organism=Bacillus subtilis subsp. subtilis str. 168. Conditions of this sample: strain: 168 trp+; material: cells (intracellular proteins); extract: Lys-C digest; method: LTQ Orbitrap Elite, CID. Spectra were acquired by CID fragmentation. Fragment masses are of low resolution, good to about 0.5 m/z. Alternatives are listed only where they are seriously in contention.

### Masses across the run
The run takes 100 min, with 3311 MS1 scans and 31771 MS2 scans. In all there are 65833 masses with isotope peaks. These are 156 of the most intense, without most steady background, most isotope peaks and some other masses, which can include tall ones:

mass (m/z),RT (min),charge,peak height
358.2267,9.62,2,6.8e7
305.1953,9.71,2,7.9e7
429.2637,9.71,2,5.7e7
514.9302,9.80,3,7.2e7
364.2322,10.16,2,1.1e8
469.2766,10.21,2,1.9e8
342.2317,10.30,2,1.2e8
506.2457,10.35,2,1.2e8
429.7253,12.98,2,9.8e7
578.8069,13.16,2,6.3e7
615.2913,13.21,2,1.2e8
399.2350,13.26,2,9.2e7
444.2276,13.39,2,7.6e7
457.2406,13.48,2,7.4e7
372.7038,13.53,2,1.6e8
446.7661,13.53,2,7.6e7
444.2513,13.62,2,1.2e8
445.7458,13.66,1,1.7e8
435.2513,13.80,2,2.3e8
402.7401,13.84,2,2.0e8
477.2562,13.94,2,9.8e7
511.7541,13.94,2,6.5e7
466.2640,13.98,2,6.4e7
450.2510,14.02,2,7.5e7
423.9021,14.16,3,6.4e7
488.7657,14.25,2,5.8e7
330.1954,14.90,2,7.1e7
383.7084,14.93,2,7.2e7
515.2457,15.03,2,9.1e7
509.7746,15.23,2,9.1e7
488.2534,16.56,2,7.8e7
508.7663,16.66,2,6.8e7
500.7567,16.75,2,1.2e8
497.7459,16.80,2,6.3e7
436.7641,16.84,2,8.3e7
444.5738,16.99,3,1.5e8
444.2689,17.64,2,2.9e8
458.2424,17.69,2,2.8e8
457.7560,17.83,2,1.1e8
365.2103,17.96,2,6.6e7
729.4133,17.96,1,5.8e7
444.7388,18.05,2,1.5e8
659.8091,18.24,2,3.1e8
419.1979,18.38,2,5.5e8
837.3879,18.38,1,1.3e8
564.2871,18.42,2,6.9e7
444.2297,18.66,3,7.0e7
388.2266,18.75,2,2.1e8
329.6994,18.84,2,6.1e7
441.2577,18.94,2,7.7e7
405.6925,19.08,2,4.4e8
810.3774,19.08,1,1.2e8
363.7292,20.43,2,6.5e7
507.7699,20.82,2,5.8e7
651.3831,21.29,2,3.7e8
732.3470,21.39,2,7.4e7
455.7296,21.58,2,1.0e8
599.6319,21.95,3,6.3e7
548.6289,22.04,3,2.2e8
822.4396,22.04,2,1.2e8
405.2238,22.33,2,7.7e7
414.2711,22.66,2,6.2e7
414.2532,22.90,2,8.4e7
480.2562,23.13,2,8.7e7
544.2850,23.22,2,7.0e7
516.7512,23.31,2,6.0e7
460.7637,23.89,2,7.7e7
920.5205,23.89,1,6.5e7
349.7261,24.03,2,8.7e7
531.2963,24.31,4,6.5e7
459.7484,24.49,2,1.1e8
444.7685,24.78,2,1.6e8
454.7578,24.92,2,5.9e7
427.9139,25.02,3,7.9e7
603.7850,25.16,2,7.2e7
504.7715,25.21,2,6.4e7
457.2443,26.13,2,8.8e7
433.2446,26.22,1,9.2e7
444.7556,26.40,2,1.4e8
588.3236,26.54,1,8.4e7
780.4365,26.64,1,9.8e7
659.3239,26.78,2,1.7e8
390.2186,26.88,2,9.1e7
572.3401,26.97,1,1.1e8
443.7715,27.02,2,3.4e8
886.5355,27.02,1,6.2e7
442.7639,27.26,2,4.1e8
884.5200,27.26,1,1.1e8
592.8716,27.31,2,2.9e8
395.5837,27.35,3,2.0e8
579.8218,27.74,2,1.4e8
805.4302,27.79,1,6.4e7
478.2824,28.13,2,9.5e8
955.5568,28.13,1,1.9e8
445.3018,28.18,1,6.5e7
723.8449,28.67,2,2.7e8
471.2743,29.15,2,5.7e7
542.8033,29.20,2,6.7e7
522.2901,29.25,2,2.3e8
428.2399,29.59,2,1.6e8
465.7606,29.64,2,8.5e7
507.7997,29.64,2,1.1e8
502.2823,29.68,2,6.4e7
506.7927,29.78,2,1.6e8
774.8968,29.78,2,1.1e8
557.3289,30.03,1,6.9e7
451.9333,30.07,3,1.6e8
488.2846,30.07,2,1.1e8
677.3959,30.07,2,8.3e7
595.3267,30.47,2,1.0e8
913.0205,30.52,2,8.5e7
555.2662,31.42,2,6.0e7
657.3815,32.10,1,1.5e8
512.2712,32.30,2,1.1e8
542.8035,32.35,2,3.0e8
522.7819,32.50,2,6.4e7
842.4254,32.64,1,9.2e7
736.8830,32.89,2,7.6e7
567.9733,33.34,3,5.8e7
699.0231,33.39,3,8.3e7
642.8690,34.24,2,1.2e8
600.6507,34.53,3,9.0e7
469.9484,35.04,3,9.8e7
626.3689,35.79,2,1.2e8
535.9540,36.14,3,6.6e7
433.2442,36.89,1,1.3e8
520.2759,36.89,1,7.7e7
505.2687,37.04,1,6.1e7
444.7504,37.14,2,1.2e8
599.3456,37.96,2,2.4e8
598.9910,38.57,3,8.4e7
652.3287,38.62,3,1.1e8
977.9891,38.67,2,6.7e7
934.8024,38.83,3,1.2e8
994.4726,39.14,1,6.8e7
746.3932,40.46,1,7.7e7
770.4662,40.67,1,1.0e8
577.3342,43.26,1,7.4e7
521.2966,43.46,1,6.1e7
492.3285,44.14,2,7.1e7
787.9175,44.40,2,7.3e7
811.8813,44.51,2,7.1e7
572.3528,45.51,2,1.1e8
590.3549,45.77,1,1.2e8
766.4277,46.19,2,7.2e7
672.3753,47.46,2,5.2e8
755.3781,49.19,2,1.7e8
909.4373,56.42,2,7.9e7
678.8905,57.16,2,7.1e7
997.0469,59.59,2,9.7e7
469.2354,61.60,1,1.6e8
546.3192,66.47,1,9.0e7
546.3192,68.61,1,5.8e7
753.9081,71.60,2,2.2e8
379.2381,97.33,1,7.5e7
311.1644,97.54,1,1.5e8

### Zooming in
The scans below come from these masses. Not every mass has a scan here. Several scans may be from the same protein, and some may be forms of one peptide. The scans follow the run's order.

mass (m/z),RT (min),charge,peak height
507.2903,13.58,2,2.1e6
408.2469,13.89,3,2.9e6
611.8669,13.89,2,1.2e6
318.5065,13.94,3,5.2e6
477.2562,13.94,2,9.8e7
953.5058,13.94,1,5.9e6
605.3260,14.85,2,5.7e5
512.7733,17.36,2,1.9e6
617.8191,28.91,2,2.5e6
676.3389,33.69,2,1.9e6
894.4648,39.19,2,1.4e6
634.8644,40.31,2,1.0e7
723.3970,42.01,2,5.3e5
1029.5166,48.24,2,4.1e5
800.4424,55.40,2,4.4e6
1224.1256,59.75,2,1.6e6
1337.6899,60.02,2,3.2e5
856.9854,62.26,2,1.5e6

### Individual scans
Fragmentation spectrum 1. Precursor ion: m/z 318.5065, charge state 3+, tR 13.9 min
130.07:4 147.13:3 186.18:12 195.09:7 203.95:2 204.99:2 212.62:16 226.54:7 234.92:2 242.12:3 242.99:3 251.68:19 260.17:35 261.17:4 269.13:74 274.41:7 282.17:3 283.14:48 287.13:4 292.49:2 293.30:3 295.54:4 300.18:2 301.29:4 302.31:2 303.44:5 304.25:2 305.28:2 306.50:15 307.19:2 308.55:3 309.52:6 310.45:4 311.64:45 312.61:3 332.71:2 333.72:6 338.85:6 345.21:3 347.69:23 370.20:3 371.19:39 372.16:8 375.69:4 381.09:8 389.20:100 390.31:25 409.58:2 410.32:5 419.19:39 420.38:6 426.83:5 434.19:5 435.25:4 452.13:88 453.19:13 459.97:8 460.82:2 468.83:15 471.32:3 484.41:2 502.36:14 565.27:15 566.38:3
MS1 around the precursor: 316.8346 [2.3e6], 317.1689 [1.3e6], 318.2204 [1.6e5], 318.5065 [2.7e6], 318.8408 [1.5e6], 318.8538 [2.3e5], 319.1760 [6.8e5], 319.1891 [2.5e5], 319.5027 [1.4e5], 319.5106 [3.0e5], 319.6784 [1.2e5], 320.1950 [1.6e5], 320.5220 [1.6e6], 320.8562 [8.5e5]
What each peak is:
- 147.13: y1 +K
- 260.17: y2 +I
- 389.20: y3 +E
- 502.36: y4 +L
- 251.68: y4++
- 381.09: b3 +NHE
- 452.13: b4 +A
- 565.27: b5 +L
- 283.14: b5++
- 347.69: b6++ +E
- 371.19: y3-H2O
- 390.31: y3 isotope
- 453.19: b4 isotope
- 566.38: b5 isotope
Rank 1: NHEALEIK
How sure: confident
Protein: Large ribosomal subunit protein uL10 (rplJ, P42923)

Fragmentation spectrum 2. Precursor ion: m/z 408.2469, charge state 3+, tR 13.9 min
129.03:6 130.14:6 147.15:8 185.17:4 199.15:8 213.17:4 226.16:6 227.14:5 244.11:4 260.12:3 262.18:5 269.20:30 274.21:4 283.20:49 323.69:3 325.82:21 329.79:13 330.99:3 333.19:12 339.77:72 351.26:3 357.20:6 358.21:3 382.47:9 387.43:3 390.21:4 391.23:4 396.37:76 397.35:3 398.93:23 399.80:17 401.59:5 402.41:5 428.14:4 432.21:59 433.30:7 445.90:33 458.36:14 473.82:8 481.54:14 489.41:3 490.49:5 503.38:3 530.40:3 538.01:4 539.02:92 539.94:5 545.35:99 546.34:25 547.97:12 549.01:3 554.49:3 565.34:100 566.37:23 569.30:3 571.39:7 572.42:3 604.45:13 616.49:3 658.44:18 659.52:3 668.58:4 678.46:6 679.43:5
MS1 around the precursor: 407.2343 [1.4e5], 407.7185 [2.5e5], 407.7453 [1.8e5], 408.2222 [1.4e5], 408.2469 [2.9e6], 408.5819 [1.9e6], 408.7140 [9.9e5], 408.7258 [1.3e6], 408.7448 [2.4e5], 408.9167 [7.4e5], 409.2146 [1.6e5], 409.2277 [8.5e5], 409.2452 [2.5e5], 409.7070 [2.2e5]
What each peak is:
- 147.15: y1 +K
- 262.18: y2 +D
- 333.19: y3 +A
- 432.21: y4 +V
- 545.35: y5 +L
- 658.44: y6 +I
- 329.79: y6++
- 565.34: b5
- 283.20: b5++
- 678.46: b6 +I
- 339.77: b6++
- 396.37: b7++ +L
- 445.90: b8++ +V
- 481.54: b9++ +A
- 539.02: b10++ +D
- 244.11: y2-H2O
- 433.30: y4 isotope
- 546.34: y5 isotope
- 566.37: b5 isotope
- 659.52: y6 isotope
Rank 1: IRASHILVADK
How sure: confident
Protein: Foldase protein PrsA (prsA, P24327)

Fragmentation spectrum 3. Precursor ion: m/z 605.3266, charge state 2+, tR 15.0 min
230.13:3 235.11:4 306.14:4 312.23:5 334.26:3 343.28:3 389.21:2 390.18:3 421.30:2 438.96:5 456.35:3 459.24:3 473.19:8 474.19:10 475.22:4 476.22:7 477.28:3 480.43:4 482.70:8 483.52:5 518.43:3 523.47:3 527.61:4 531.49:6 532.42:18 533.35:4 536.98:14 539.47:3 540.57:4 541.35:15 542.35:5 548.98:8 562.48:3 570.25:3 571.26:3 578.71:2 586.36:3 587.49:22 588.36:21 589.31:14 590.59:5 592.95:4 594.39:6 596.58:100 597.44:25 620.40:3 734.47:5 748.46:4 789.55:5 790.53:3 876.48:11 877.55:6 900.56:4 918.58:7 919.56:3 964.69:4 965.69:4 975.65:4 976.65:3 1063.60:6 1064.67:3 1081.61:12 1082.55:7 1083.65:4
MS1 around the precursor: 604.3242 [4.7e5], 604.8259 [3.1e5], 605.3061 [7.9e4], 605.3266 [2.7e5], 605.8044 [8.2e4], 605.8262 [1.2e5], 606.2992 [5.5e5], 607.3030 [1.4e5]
What each peak is:
- 389.21: y3 +NQK
- 476.22: y4 +S
- 789.55: y7 +SII
- 1081.61: y9 +YE
- 541.35: y9++
- 421.30: b3 +KYE
- 734.47: b6 +SII
- 900.56: y8-H2O
- 532.42: b9++ or y9-H2O++
- 596.58: p-H2O++
- 477.28: y4 isotope
- 790.53: y7 isotope
- 1082.55: y9 isotope
Rank 1: KYESIISNQK
How sure: confident
Protein: Uncharacterized protein YdjN (ydjN, O34353)

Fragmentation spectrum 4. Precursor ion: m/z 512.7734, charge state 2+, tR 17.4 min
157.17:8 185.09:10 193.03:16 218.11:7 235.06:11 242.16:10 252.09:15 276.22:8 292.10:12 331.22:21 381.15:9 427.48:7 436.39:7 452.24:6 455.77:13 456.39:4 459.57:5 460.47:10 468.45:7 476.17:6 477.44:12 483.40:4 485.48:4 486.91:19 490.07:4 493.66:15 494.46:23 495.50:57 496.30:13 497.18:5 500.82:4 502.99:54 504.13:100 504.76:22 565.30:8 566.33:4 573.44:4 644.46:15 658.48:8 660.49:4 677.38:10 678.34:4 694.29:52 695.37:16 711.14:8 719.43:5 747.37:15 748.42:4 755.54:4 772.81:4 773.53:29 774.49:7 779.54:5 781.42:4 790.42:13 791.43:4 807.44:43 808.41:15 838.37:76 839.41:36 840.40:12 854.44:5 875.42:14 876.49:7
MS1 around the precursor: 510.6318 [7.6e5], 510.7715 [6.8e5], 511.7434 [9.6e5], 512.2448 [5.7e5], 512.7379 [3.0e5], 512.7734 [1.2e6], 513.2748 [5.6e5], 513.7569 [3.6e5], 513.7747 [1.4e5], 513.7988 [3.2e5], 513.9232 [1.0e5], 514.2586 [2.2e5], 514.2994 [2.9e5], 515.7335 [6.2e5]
Against scan 1, this peptide measures about 71.03 Da heavier. Shared peaks include that scan's b3, b4 and b5. Moved by the same mass: scan 1's y1 to 218.11 (y2 here), y2 to 331.22 (y3 here), y4 to 573.44 (y5 here).
What each peak is:
- 218.11: y2 +KA
- 331.22: y3 +I
- 573.44: y5 +LE
- 644.46: y6 +A
- 773.53: y7 +E
- 455.77: y8++ +H
- 252.09: b2 +NH
- 381.15: b3 +E
- 452.24: b4 +A
- 565.30: b5 +L
- 694.29: b6 +E
- 807.44: b7 +I
- 755.54: y7-H2O
- 235.06: b2-NH3
- 677.38: b6-NH3
- 790.42: b7-NH3
- 504.13: p-H2O++
- 678.34: b6-NH3 isotope
- 695.37: b6 isotope
- 774.49: y7 isotope
- 791.43: b7-NH3 isotope
- 808.41: b7 isotope
Rank 1: NHEALEIKA
How sure: confident
Protein: Large ribosomal subunit protein uL10 (rplJ, P42923)

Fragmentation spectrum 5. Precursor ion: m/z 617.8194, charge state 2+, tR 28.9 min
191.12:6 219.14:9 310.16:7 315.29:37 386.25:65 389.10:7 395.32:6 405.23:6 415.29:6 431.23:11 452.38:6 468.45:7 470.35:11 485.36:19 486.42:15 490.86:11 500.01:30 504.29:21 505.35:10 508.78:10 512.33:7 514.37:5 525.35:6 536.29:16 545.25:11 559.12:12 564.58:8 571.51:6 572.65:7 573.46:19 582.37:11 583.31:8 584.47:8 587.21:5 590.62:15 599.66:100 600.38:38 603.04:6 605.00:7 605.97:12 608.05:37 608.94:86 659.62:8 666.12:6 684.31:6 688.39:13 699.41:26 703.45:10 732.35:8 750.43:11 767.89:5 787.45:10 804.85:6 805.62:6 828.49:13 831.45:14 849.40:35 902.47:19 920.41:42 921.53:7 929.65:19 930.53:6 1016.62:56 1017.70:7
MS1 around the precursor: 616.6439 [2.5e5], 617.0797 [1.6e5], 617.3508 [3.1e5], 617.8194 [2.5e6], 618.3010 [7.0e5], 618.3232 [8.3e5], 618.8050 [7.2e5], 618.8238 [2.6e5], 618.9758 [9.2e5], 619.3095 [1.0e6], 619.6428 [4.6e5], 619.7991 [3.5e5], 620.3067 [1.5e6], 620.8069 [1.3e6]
What each peak is:
- 315.29: y3 +PAK
- 386.25: y4 +A
- 485.36: y5 +V
- 584.47: y6 +V
- 699.41: y7 +D
- 828.49: y8 +E
- 929.65: y9 +T
- 1016.62: y10 +S
- 508.78: y10++
- 582.37: y11++ +F
- 219.14: b2 +AF
- 536.29: b5 +STE
- 750.43: b7 +DV
- 849.40: b8 +V
- 920.41: b9 +A
- 573.46: y11-H2O++
- 389.10: b4-H2O
- 732.35: b7-H2O
- 831.45: b8-H2O
- 902.47: b9-H2O
- 191.12: a2
- 608.94: p-H2O++
- 921.53: b9 isotope
- 930.53: y9 isotope
- 1017.70: y10 isotope
Rank 1: AFSTEDVVAPAK
How sure: confident
Protein: Large ribosomal subunit protein uL10 (rplJ, P42923)

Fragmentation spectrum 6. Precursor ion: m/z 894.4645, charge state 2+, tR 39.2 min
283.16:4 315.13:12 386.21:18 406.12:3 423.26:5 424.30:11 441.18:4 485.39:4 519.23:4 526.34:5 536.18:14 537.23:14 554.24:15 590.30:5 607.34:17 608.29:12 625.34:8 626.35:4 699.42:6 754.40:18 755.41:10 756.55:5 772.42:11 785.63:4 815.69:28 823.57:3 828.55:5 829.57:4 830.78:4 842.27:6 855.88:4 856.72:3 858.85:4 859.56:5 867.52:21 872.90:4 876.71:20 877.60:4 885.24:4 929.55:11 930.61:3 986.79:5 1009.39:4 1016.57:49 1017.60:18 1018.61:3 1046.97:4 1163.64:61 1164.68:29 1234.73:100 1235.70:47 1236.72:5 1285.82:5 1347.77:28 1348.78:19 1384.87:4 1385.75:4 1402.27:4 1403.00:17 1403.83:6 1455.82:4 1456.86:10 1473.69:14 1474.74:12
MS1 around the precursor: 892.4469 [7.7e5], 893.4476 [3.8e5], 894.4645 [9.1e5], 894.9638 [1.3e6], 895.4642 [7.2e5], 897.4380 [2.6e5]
Compared with scan 5, the neutral mass is about 553.29 Da heavier. Shared peaks include scan 5's y3, y4, y5, y7, y8, y9 and y10. Moved by the same mass: scan 5's b2 to 772.42 (b8 here), b9 to 1473.69 (b15 here).
What each peak is:
- 315.13: y3 +PAK
- 386.21: y4 +A
- 485.39: y5 +V
- 699.42: y7 +DV
- 828.55: y8 +E
- 929.55: y9 +T
- 1016.57: y10 +S
- 1163.64: y11 +F
- 1234.73: y12 +A
- 1347.77: y13 +I
- 815.69: y16++ +PNA
- 441.18: b5
- 554.24: b6 +I
- 625.34: b7 +A
- 772.42: b8 +F
- 859.56: b9 +S
- 1473.69: b15
- 423.26: b5-H2O
- 424.30: b5-NH3
- 536.18: b6-H2O
- 607.34: b7-H2O
- 754.40: b8-H2O
- 1285.82: b13-H2O
- 1384.87: b14-H2O
- 1385.75: b14-NH3
- 1455.82: b15-H2O
- 1456.86: b15-NH3
- 526.34: a6
- 626.35: b7 isotope
- 930.61: y9 isotope
- 1017.60: y10 isotope
- 1164.68: y11 isotope
- 1235.70: y12 isotope
- 1348.78: y13 isotope
- 1474.74: b15 isotope
Rank 1: TGPNAIAFSTEDVVAPAK
How sure: confident
Protein: Large ribosomal subunit protein uL10 (rplJ, P42923)

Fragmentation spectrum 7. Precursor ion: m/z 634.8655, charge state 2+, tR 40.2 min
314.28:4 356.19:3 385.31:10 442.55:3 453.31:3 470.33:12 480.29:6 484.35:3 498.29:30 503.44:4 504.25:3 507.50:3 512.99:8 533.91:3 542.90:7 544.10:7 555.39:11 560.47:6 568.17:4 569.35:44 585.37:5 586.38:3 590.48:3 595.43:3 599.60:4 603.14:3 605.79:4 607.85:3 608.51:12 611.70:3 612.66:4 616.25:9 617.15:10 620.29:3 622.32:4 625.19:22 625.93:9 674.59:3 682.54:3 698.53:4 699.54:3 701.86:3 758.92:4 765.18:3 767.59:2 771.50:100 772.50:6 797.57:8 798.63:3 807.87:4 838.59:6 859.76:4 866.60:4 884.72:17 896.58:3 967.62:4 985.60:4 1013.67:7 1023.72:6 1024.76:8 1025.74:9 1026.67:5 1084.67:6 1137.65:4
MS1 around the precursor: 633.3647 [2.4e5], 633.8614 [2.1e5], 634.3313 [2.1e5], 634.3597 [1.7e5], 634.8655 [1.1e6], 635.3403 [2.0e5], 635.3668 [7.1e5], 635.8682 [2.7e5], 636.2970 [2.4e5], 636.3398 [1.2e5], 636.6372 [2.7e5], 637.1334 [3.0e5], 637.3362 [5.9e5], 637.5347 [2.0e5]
What each peak is:
- 771.50: y7
- 884.72: y8 +L
- 1013.67: y9 +E
- 1084.67: y10 +A
- 542.90: y10++
- 385.31: b4
- 498.29: b5 +L
- 595.43: b6 +P
- 682.54: b7 +S
- 838.59: b8 +R
- 967.62: b9 +E
- 1024.76: b10 +G
- 512.99: b10++
- 1137.65: b11 +L
- 866.60: y8-H2O
- 480.29: b5-H2O
- 470.33: a5
- 569.35: b11++ or y5-H2O
- 625.93: p-H2O++
- 772.50: y7 isotope
Rank 1: ALAELPSREGLL
How sure: confident
Protein: Large ribosomal subunit protein uL10 (rplJ, P42923)

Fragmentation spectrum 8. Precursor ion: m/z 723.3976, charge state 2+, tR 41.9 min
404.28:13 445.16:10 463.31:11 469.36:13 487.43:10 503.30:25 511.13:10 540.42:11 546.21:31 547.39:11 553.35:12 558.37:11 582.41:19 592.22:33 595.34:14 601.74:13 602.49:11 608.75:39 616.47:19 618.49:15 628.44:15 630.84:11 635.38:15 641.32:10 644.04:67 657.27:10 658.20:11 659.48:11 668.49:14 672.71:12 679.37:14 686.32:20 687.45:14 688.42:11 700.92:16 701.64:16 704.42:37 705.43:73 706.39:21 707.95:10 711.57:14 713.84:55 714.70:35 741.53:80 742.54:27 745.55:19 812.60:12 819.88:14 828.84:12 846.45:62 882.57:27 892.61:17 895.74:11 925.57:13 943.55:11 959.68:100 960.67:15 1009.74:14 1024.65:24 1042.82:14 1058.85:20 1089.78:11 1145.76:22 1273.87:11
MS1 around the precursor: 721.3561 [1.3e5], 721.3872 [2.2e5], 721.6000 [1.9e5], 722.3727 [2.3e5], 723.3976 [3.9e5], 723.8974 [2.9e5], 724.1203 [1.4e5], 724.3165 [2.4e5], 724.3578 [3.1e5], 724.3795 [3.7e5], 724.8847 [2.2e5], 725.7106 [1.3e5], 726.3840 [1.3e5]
What each peak is:
- 404.28: y3 +QEK
- 503.30: y4 +V
- 616.47: y5 +L
- 745.55: y6 +Q(+0.98)
- 846.45: y7 +T
- 959.68: y8 +L
- 1058.85: y9 +V
- 1145.76: y10 +S
- 1273.87: y12 +GA
- 487.43: b6
- 701.64: b8 +LT
- 943.55: b10 +Q(+0.98)L
- 1042.82: b11 +V
- 469.36: b6-H2O
- 582.41: b7-H2O
- 812.60: b9-H2O
- 925.57: b10-H2O
- 1024.65: b11-H2O
- 960.67: y8 isotope
Rank 1: TAGASVLTQ(+0.98)LVQEK
How sure: confident
Protein: Foldase protein PrsA (prsA, P24327)

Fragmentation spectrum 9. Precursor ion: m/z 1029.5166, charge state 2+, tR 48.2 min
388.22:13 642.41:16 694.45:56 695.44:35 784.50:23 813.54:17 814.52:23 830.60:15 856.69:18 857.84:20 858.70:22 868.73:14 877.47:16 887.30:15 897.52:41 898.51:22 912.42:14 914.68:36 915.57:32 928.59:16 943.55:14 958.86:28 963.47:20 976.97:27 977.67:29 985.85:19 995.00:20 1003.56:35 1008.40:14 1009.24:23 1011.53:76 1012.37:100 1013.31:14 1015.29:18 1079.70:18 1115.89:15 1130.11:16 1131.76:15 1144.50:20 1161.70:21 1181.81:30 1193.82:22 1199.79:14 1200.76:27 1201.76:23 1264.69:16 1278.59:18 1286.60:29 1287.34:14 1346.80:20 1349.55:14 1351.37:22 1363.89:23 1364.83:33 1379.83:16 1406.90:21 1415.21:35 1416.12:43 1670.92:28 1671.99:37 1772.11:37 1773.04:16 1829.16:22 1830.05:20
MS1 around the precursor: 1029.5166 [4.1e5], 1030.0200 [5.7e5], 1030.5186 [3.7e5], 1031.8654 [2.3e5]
What each peak is:
- 388.22: y4
- 877.47: y8
- 1161.70: y11 +NGL
- 784.50: b7
- 897.52: b8 +L
- 1011.53: b9 +N
- 1181.81: b11 +GL
- 1670.92: b15
- 1772.11: b16 +T
- 1829.16: b17 +G
- 1144.50: y11-NH3
- 1278.59: b12-NH3
- 898.51: b8 isotope
- 1773.04: b16 isotope
- 1830.05: b17 isotope
Rank 1: RAVEQAELNGLNDFLTGPN
How sure: probable
Protein: Large ribosomal subunit protein uL10 (rplJ, P42923)

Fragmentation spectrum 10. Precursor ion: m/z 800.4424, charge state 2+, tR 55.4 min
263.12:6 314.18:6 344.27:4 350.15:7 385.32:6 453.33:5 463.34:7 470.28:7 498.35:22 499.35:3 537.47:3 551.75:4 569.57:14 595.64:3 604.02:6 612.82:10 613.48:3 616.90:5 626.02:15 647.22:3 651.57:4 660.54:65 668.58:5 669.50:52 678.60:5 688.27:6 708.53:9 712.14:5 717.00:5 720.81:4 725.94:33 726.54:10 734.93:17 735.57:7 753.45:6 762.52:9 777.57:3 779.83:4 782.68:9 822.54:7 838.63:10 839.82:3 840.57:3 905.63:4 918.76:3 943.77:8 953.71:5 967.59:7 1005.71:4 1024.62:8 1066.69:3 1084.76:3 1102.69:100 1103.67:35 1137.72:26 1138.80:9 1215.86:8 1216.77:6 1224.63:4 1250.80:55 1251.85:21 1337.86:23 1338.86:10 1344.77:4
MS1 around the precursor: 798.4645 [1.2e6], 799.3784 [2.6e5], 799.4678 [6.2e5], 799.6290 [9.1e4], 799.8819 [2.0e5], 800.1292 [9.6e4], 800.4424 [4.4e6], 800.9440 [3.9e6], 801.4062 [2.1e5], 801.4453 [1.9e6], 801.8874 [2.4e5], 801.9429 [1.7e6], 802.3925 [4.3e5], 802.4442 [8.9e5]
Against scan 7, the neutral mass is about 331.15 Da heavier. Shared peaks include that scan's b4, b5, b8, b9, b10 and b11. Shifted by that mass, divided by the ion's charge: that scan's y7 to 1102.69 (y10 here), y8 to 1215.86 (y11 here), y9 to 1344.77 (y12 here), y10++ to 708.53 (y13++ here).
What each peak is:
- 263.12: y2 +ML
- 350.15: y3 +S
- 463.34: y4 +L
- 762.52: y7 +EGL
- 1005.71: y9 +SR
- 1102.69: y10 +P
- 1215.86: y11 +L
- 1344.77: y12 +E
- 708.53: y13++ +A
- 385.32: b4
- 498.35: b5 +L
- 838.63: b8 +PSR
- 967.59: b9 +E
- 1024.62: b10 +G
- 1137.72: b11 +L
- 569.57: b11++
- 1250.80: b12 +L
- 626.02: b12++
- 1337.86: b13 +S
- 669.50: b13++
- 734.93: b14++ +M
- 1084.76: y10-H2O
- 660.54: b13-H2O++
- 725.94: b14-H2O++
- 499.35: b5 isotope
- 839.82: b8 isotope
- 1103.67: y10 isotope
- 1138.80: b11 isotope
- 1216.77: y11 isotope
- 1251.85: b12 isotope
- 1338.86: b13 isotope
Rank 1: ALAELPSREGLLSML
How sure: confident
Protein: Large ribosomal subunit protein uL10 (rplJ, P42923)

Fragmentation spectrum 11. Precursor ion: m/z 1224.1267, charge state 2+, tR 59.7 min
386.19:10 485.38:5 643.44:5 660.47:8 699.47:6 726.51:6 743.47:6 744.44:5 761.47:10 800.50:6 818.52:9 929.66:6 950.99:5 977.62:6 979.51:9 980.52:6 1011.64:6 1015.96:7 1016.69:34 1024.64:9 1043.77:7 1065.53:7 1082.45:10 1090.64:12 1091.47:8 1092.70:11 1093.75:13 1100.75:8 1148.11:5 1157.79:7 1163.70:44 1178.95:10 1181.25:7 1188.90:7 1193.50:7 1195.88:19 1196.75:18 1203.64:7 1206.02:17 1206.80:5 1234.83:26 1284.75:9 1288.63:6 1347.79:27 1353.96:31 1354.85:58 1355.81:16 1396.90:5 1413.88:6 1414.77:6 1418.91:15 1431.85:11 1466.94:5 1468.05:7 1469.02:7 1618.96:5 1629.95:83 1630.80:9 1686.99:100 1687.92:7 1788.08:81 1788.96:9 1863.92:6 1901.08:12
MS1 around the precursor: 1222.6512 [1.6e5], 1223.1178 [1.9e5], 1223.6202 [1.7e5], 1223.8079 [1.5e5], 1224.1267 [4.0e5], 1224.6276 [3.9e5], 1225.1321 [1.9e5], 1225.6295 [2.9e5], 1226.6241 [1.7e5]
Relative to scan 6, this peptide measures about 659.32 Da heavier. Shared peaks include scan 6's y4, y5, y7, y9, y10, y11, y12 and y13. Shifted by that mass: scan 6's b5 to 1100.75 (b11 here), b7 to 1284.75 (b13 here), b8 to 1431.85 (b14 here).
What each peak is:
- 386.19: y4
- 485.38: y5 +V
- 699.47: y7 +DV
- 929.66: y9 +TE
- 1016.69: y10 +S
- 1163.70: y11 +F
- 1234.83: y12 +A
- 1347.79: y13 +I
- 1418.91: y14 +A
- 1629.95: y16 +PN
- 1686.99: y17 +G
- 1788.08: y18 +T
- 1901.08: y19 +L
- 1024.64: y20++ +F
- 1082.45: y21++ +D
- 1195.88: y23++ +LN
- 660.47: b6
- 761.47: b7 +T
- 818.52: b8 +G
- 1100.75: b11 +PNA
- 1284.75: b13 +IA
- 1431.85: b14 +F
- 1863.92: b18
- 643.44: b6-NH3
- 743.47: b7-H2O
- 800.50: b8-H2O
- 1011.64: b10-H2O
- 1413.88: b14-H2O
- 1414.77: b14-NH3
- 1630.80: y16 isotope
- 1687.92: y17 isotope
- 1788.96: y18 isotope
Rank 1: GLNDFLTGPNAIAFSTEDVVAPAK
How sure: confident
Protein: Large ribosomal subunit protein uL10 (rplJ, P42923)

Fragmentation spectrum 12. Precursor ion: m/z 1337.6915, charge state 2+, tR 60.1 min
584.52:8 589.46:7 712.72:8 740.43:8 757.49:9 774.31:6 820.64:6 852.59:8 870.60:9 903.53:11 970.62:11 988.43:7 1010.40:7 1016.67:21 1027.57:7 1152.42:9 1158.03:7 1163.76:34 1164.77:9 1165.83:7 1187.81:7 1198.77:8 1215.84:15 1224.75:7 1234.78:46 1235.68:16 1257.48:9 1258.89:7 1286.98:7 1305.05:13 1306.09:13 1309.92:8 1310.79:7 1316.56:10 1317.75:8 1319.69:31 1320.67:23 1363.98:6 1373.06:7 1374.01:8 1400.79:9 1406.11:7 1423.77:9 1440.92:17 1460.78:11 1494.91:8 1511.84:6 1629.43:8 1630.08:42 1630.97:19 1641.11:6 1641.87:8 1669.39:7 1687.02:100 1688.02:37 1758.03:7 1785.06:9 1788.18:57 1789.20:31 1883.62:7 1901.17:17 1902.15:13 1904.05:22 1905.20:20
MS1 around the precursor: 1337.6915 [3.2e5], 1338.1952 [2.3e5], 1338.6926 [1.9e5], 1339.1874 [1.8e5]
Relative to scan 11, the neutral mass is about 227.13 Da heavier. The peaks in common include that scan's y10, y11, y12, y16, y17, y18 and y19. Shifted by that mass: scan 11's b13 to 1511.84 (b15 here).
What each peak is:
- 584.52: y6
- 1016.67: y10
- 1163.76: y11 +F
- 1234.78: y12 +A
- 1630.08: y16
- 1687.02: y17 +G
- 1788.18: y18 +T
- 1901.17: y19 +L
- 1440.92: b14
- 1511.84: b15 +A
- 757.49: b7-NH3
- 870.60: b8-NH3
- 970.62: b9-H2O
- 1027.57: b10-H2O
- 1309.92: b13-H2O
- 1494.91: b15-NH3
- 1641.11: b16-H2O
- 1641.87: b16-NH3
- 1164.77: y11 isotope
- 1235.68: y12 isotope
- 1630.97: y16 isotope
- 1688.02: y17 isotope
- 1789.20: y18 isotope
- 1902.15: y19 isotope
Rank 1: LNGLNDFLTGPNAIAFSTEDVVAPAK
How sure: probable
Protein: Large ribosomal subunit protein uL10 (rplJ, P42923)

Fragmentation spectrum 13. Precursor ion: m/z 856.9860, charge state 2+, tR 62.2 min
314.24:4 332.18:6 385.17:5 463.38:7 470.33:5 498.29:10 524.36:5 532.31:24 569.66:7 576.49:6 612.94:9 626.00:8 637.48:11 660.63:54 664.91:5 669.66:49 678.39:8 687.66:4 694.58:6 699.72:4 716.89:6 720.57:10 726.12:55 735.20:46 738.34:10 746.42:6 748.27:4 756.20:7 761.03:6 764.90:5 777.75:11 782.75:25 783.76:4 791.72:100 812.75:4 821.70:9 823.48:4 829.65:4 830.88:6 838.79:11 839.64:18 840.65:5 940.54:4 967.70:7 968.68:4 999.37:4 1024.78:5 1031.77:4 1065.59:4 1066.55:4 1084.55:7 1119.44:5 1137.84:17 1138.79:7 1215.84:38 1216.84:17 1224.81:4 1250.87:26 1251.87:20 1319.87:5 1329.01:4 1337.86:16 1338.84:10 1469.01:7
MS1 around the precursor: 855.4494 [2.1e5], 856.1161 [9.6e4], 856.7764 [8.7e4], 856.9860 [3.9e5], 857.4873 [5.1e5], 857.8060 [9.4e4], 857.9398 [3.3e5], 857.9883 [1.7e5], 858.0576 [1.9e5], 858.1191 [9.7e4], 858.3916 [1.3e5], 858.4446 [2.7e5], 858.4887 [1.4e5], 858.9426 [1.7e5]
Compared with scan 10, the neutral mass is about 113.09 Da heavier. Shared peaks include scan 10's b8, b9, b10, b11, b12, b13, b13++ and b14++. Shifted by that mass: scan 10's y3 to 463.38 (y4 here), y4 to 576.49 (y5 here), y10 to 1215.84 (y11 here), y11 to 1329.01 (y12 here).
What each peak is:
- 463.38: y4
- 576.49: y5 +L
- 1031.77: y9
- 1215.84: y11 +PS
- 1329.01: y12 +L
- 498.29: b5
- 838.79: b8 +PSR
- 967.70: b9 +E
- 1024.78: b10 +G
- 1137.84: b11 +L
- 1250.87: b12 +L
- 1337.86: b13 +S
- 669.66: b13++
- 1469.01: b14 +M
- 735.20: b14++
- 791.72: b15++ +L
- 720.57: y13-H2O++
- 1319.87: b13-H2O
- 660.63: b13-H2O++
- 726.12: b14-H2O++
- 782.75: b15-H2O++
- 821.70: y15++ or b8-NH3
- 968.68: b9 isotope
- 1138.79: b11 isotope
- 1216.84: y11 isotope
- 1251.87: b12 isotope
- 1338.84: b13 isotope
Rank 1: ALAELPSREGLLSMLL
How sure: confident
Protein: Large ribosomal subunit protein uL10 (rplJ, P42923)

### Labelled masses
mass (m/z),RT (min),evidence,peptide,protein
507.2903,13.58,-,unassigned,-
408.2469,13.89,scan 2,IRASHILVADK,prsA
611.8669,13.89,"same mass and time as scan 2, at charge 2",IRASHILVADK,prsA
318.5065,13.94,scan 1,NHEALEIK,rplJ
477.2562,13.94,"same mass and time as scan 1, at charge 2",NHEALEIK,rplJ
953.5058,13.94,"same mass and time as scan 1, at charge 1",NHEALEIK,rplJ
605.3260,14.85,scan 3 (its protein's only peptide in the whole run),KYESIISNQK,ydjN (rests on one peptide)
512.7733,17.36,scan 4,NHEALEIKA,rplJ
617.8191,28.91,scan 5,AFSTEDVVAPAK,rplJ
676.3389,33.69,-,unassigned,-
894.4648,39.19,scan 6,TGPNAIAFSTEDVVAPAK,rplJ
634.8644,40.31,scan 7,ALAELPSREGLL,rplJ
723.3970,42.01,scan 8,TAGASVLTQ(+0.98)LVQEK,prsA
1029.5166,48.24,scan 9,RAVEQAELNGLNDFLTGPN,rplJ
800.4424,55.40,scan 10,ALAELPSREGLLSML,rplJ
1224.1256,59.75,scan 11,GLNDFLTGPNAIAFSTEDVVAPAK,rplJ
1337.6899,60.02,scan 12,LNGLNDFLTGPNAIAFSTEDVVAPAK,rplJ
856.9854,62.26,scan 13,ALAELPSREGLLSMLL,rplJ

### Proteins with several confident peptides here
- Scans 1, 4, 5, 6, 7, 9, 10, 11, 12 and 13: 10 peptides of Large ribosomal subunit protein uL10 (rplJ, P42923). These scans cover residues 62-94, 102-110 and 125-140 of its 166 residues.
- Scans 2 and 8: 2 peptides of Foldase protein PrsA (prsA, P24327). These scans cover residues 48-61 and 137-147 of its 292 residues.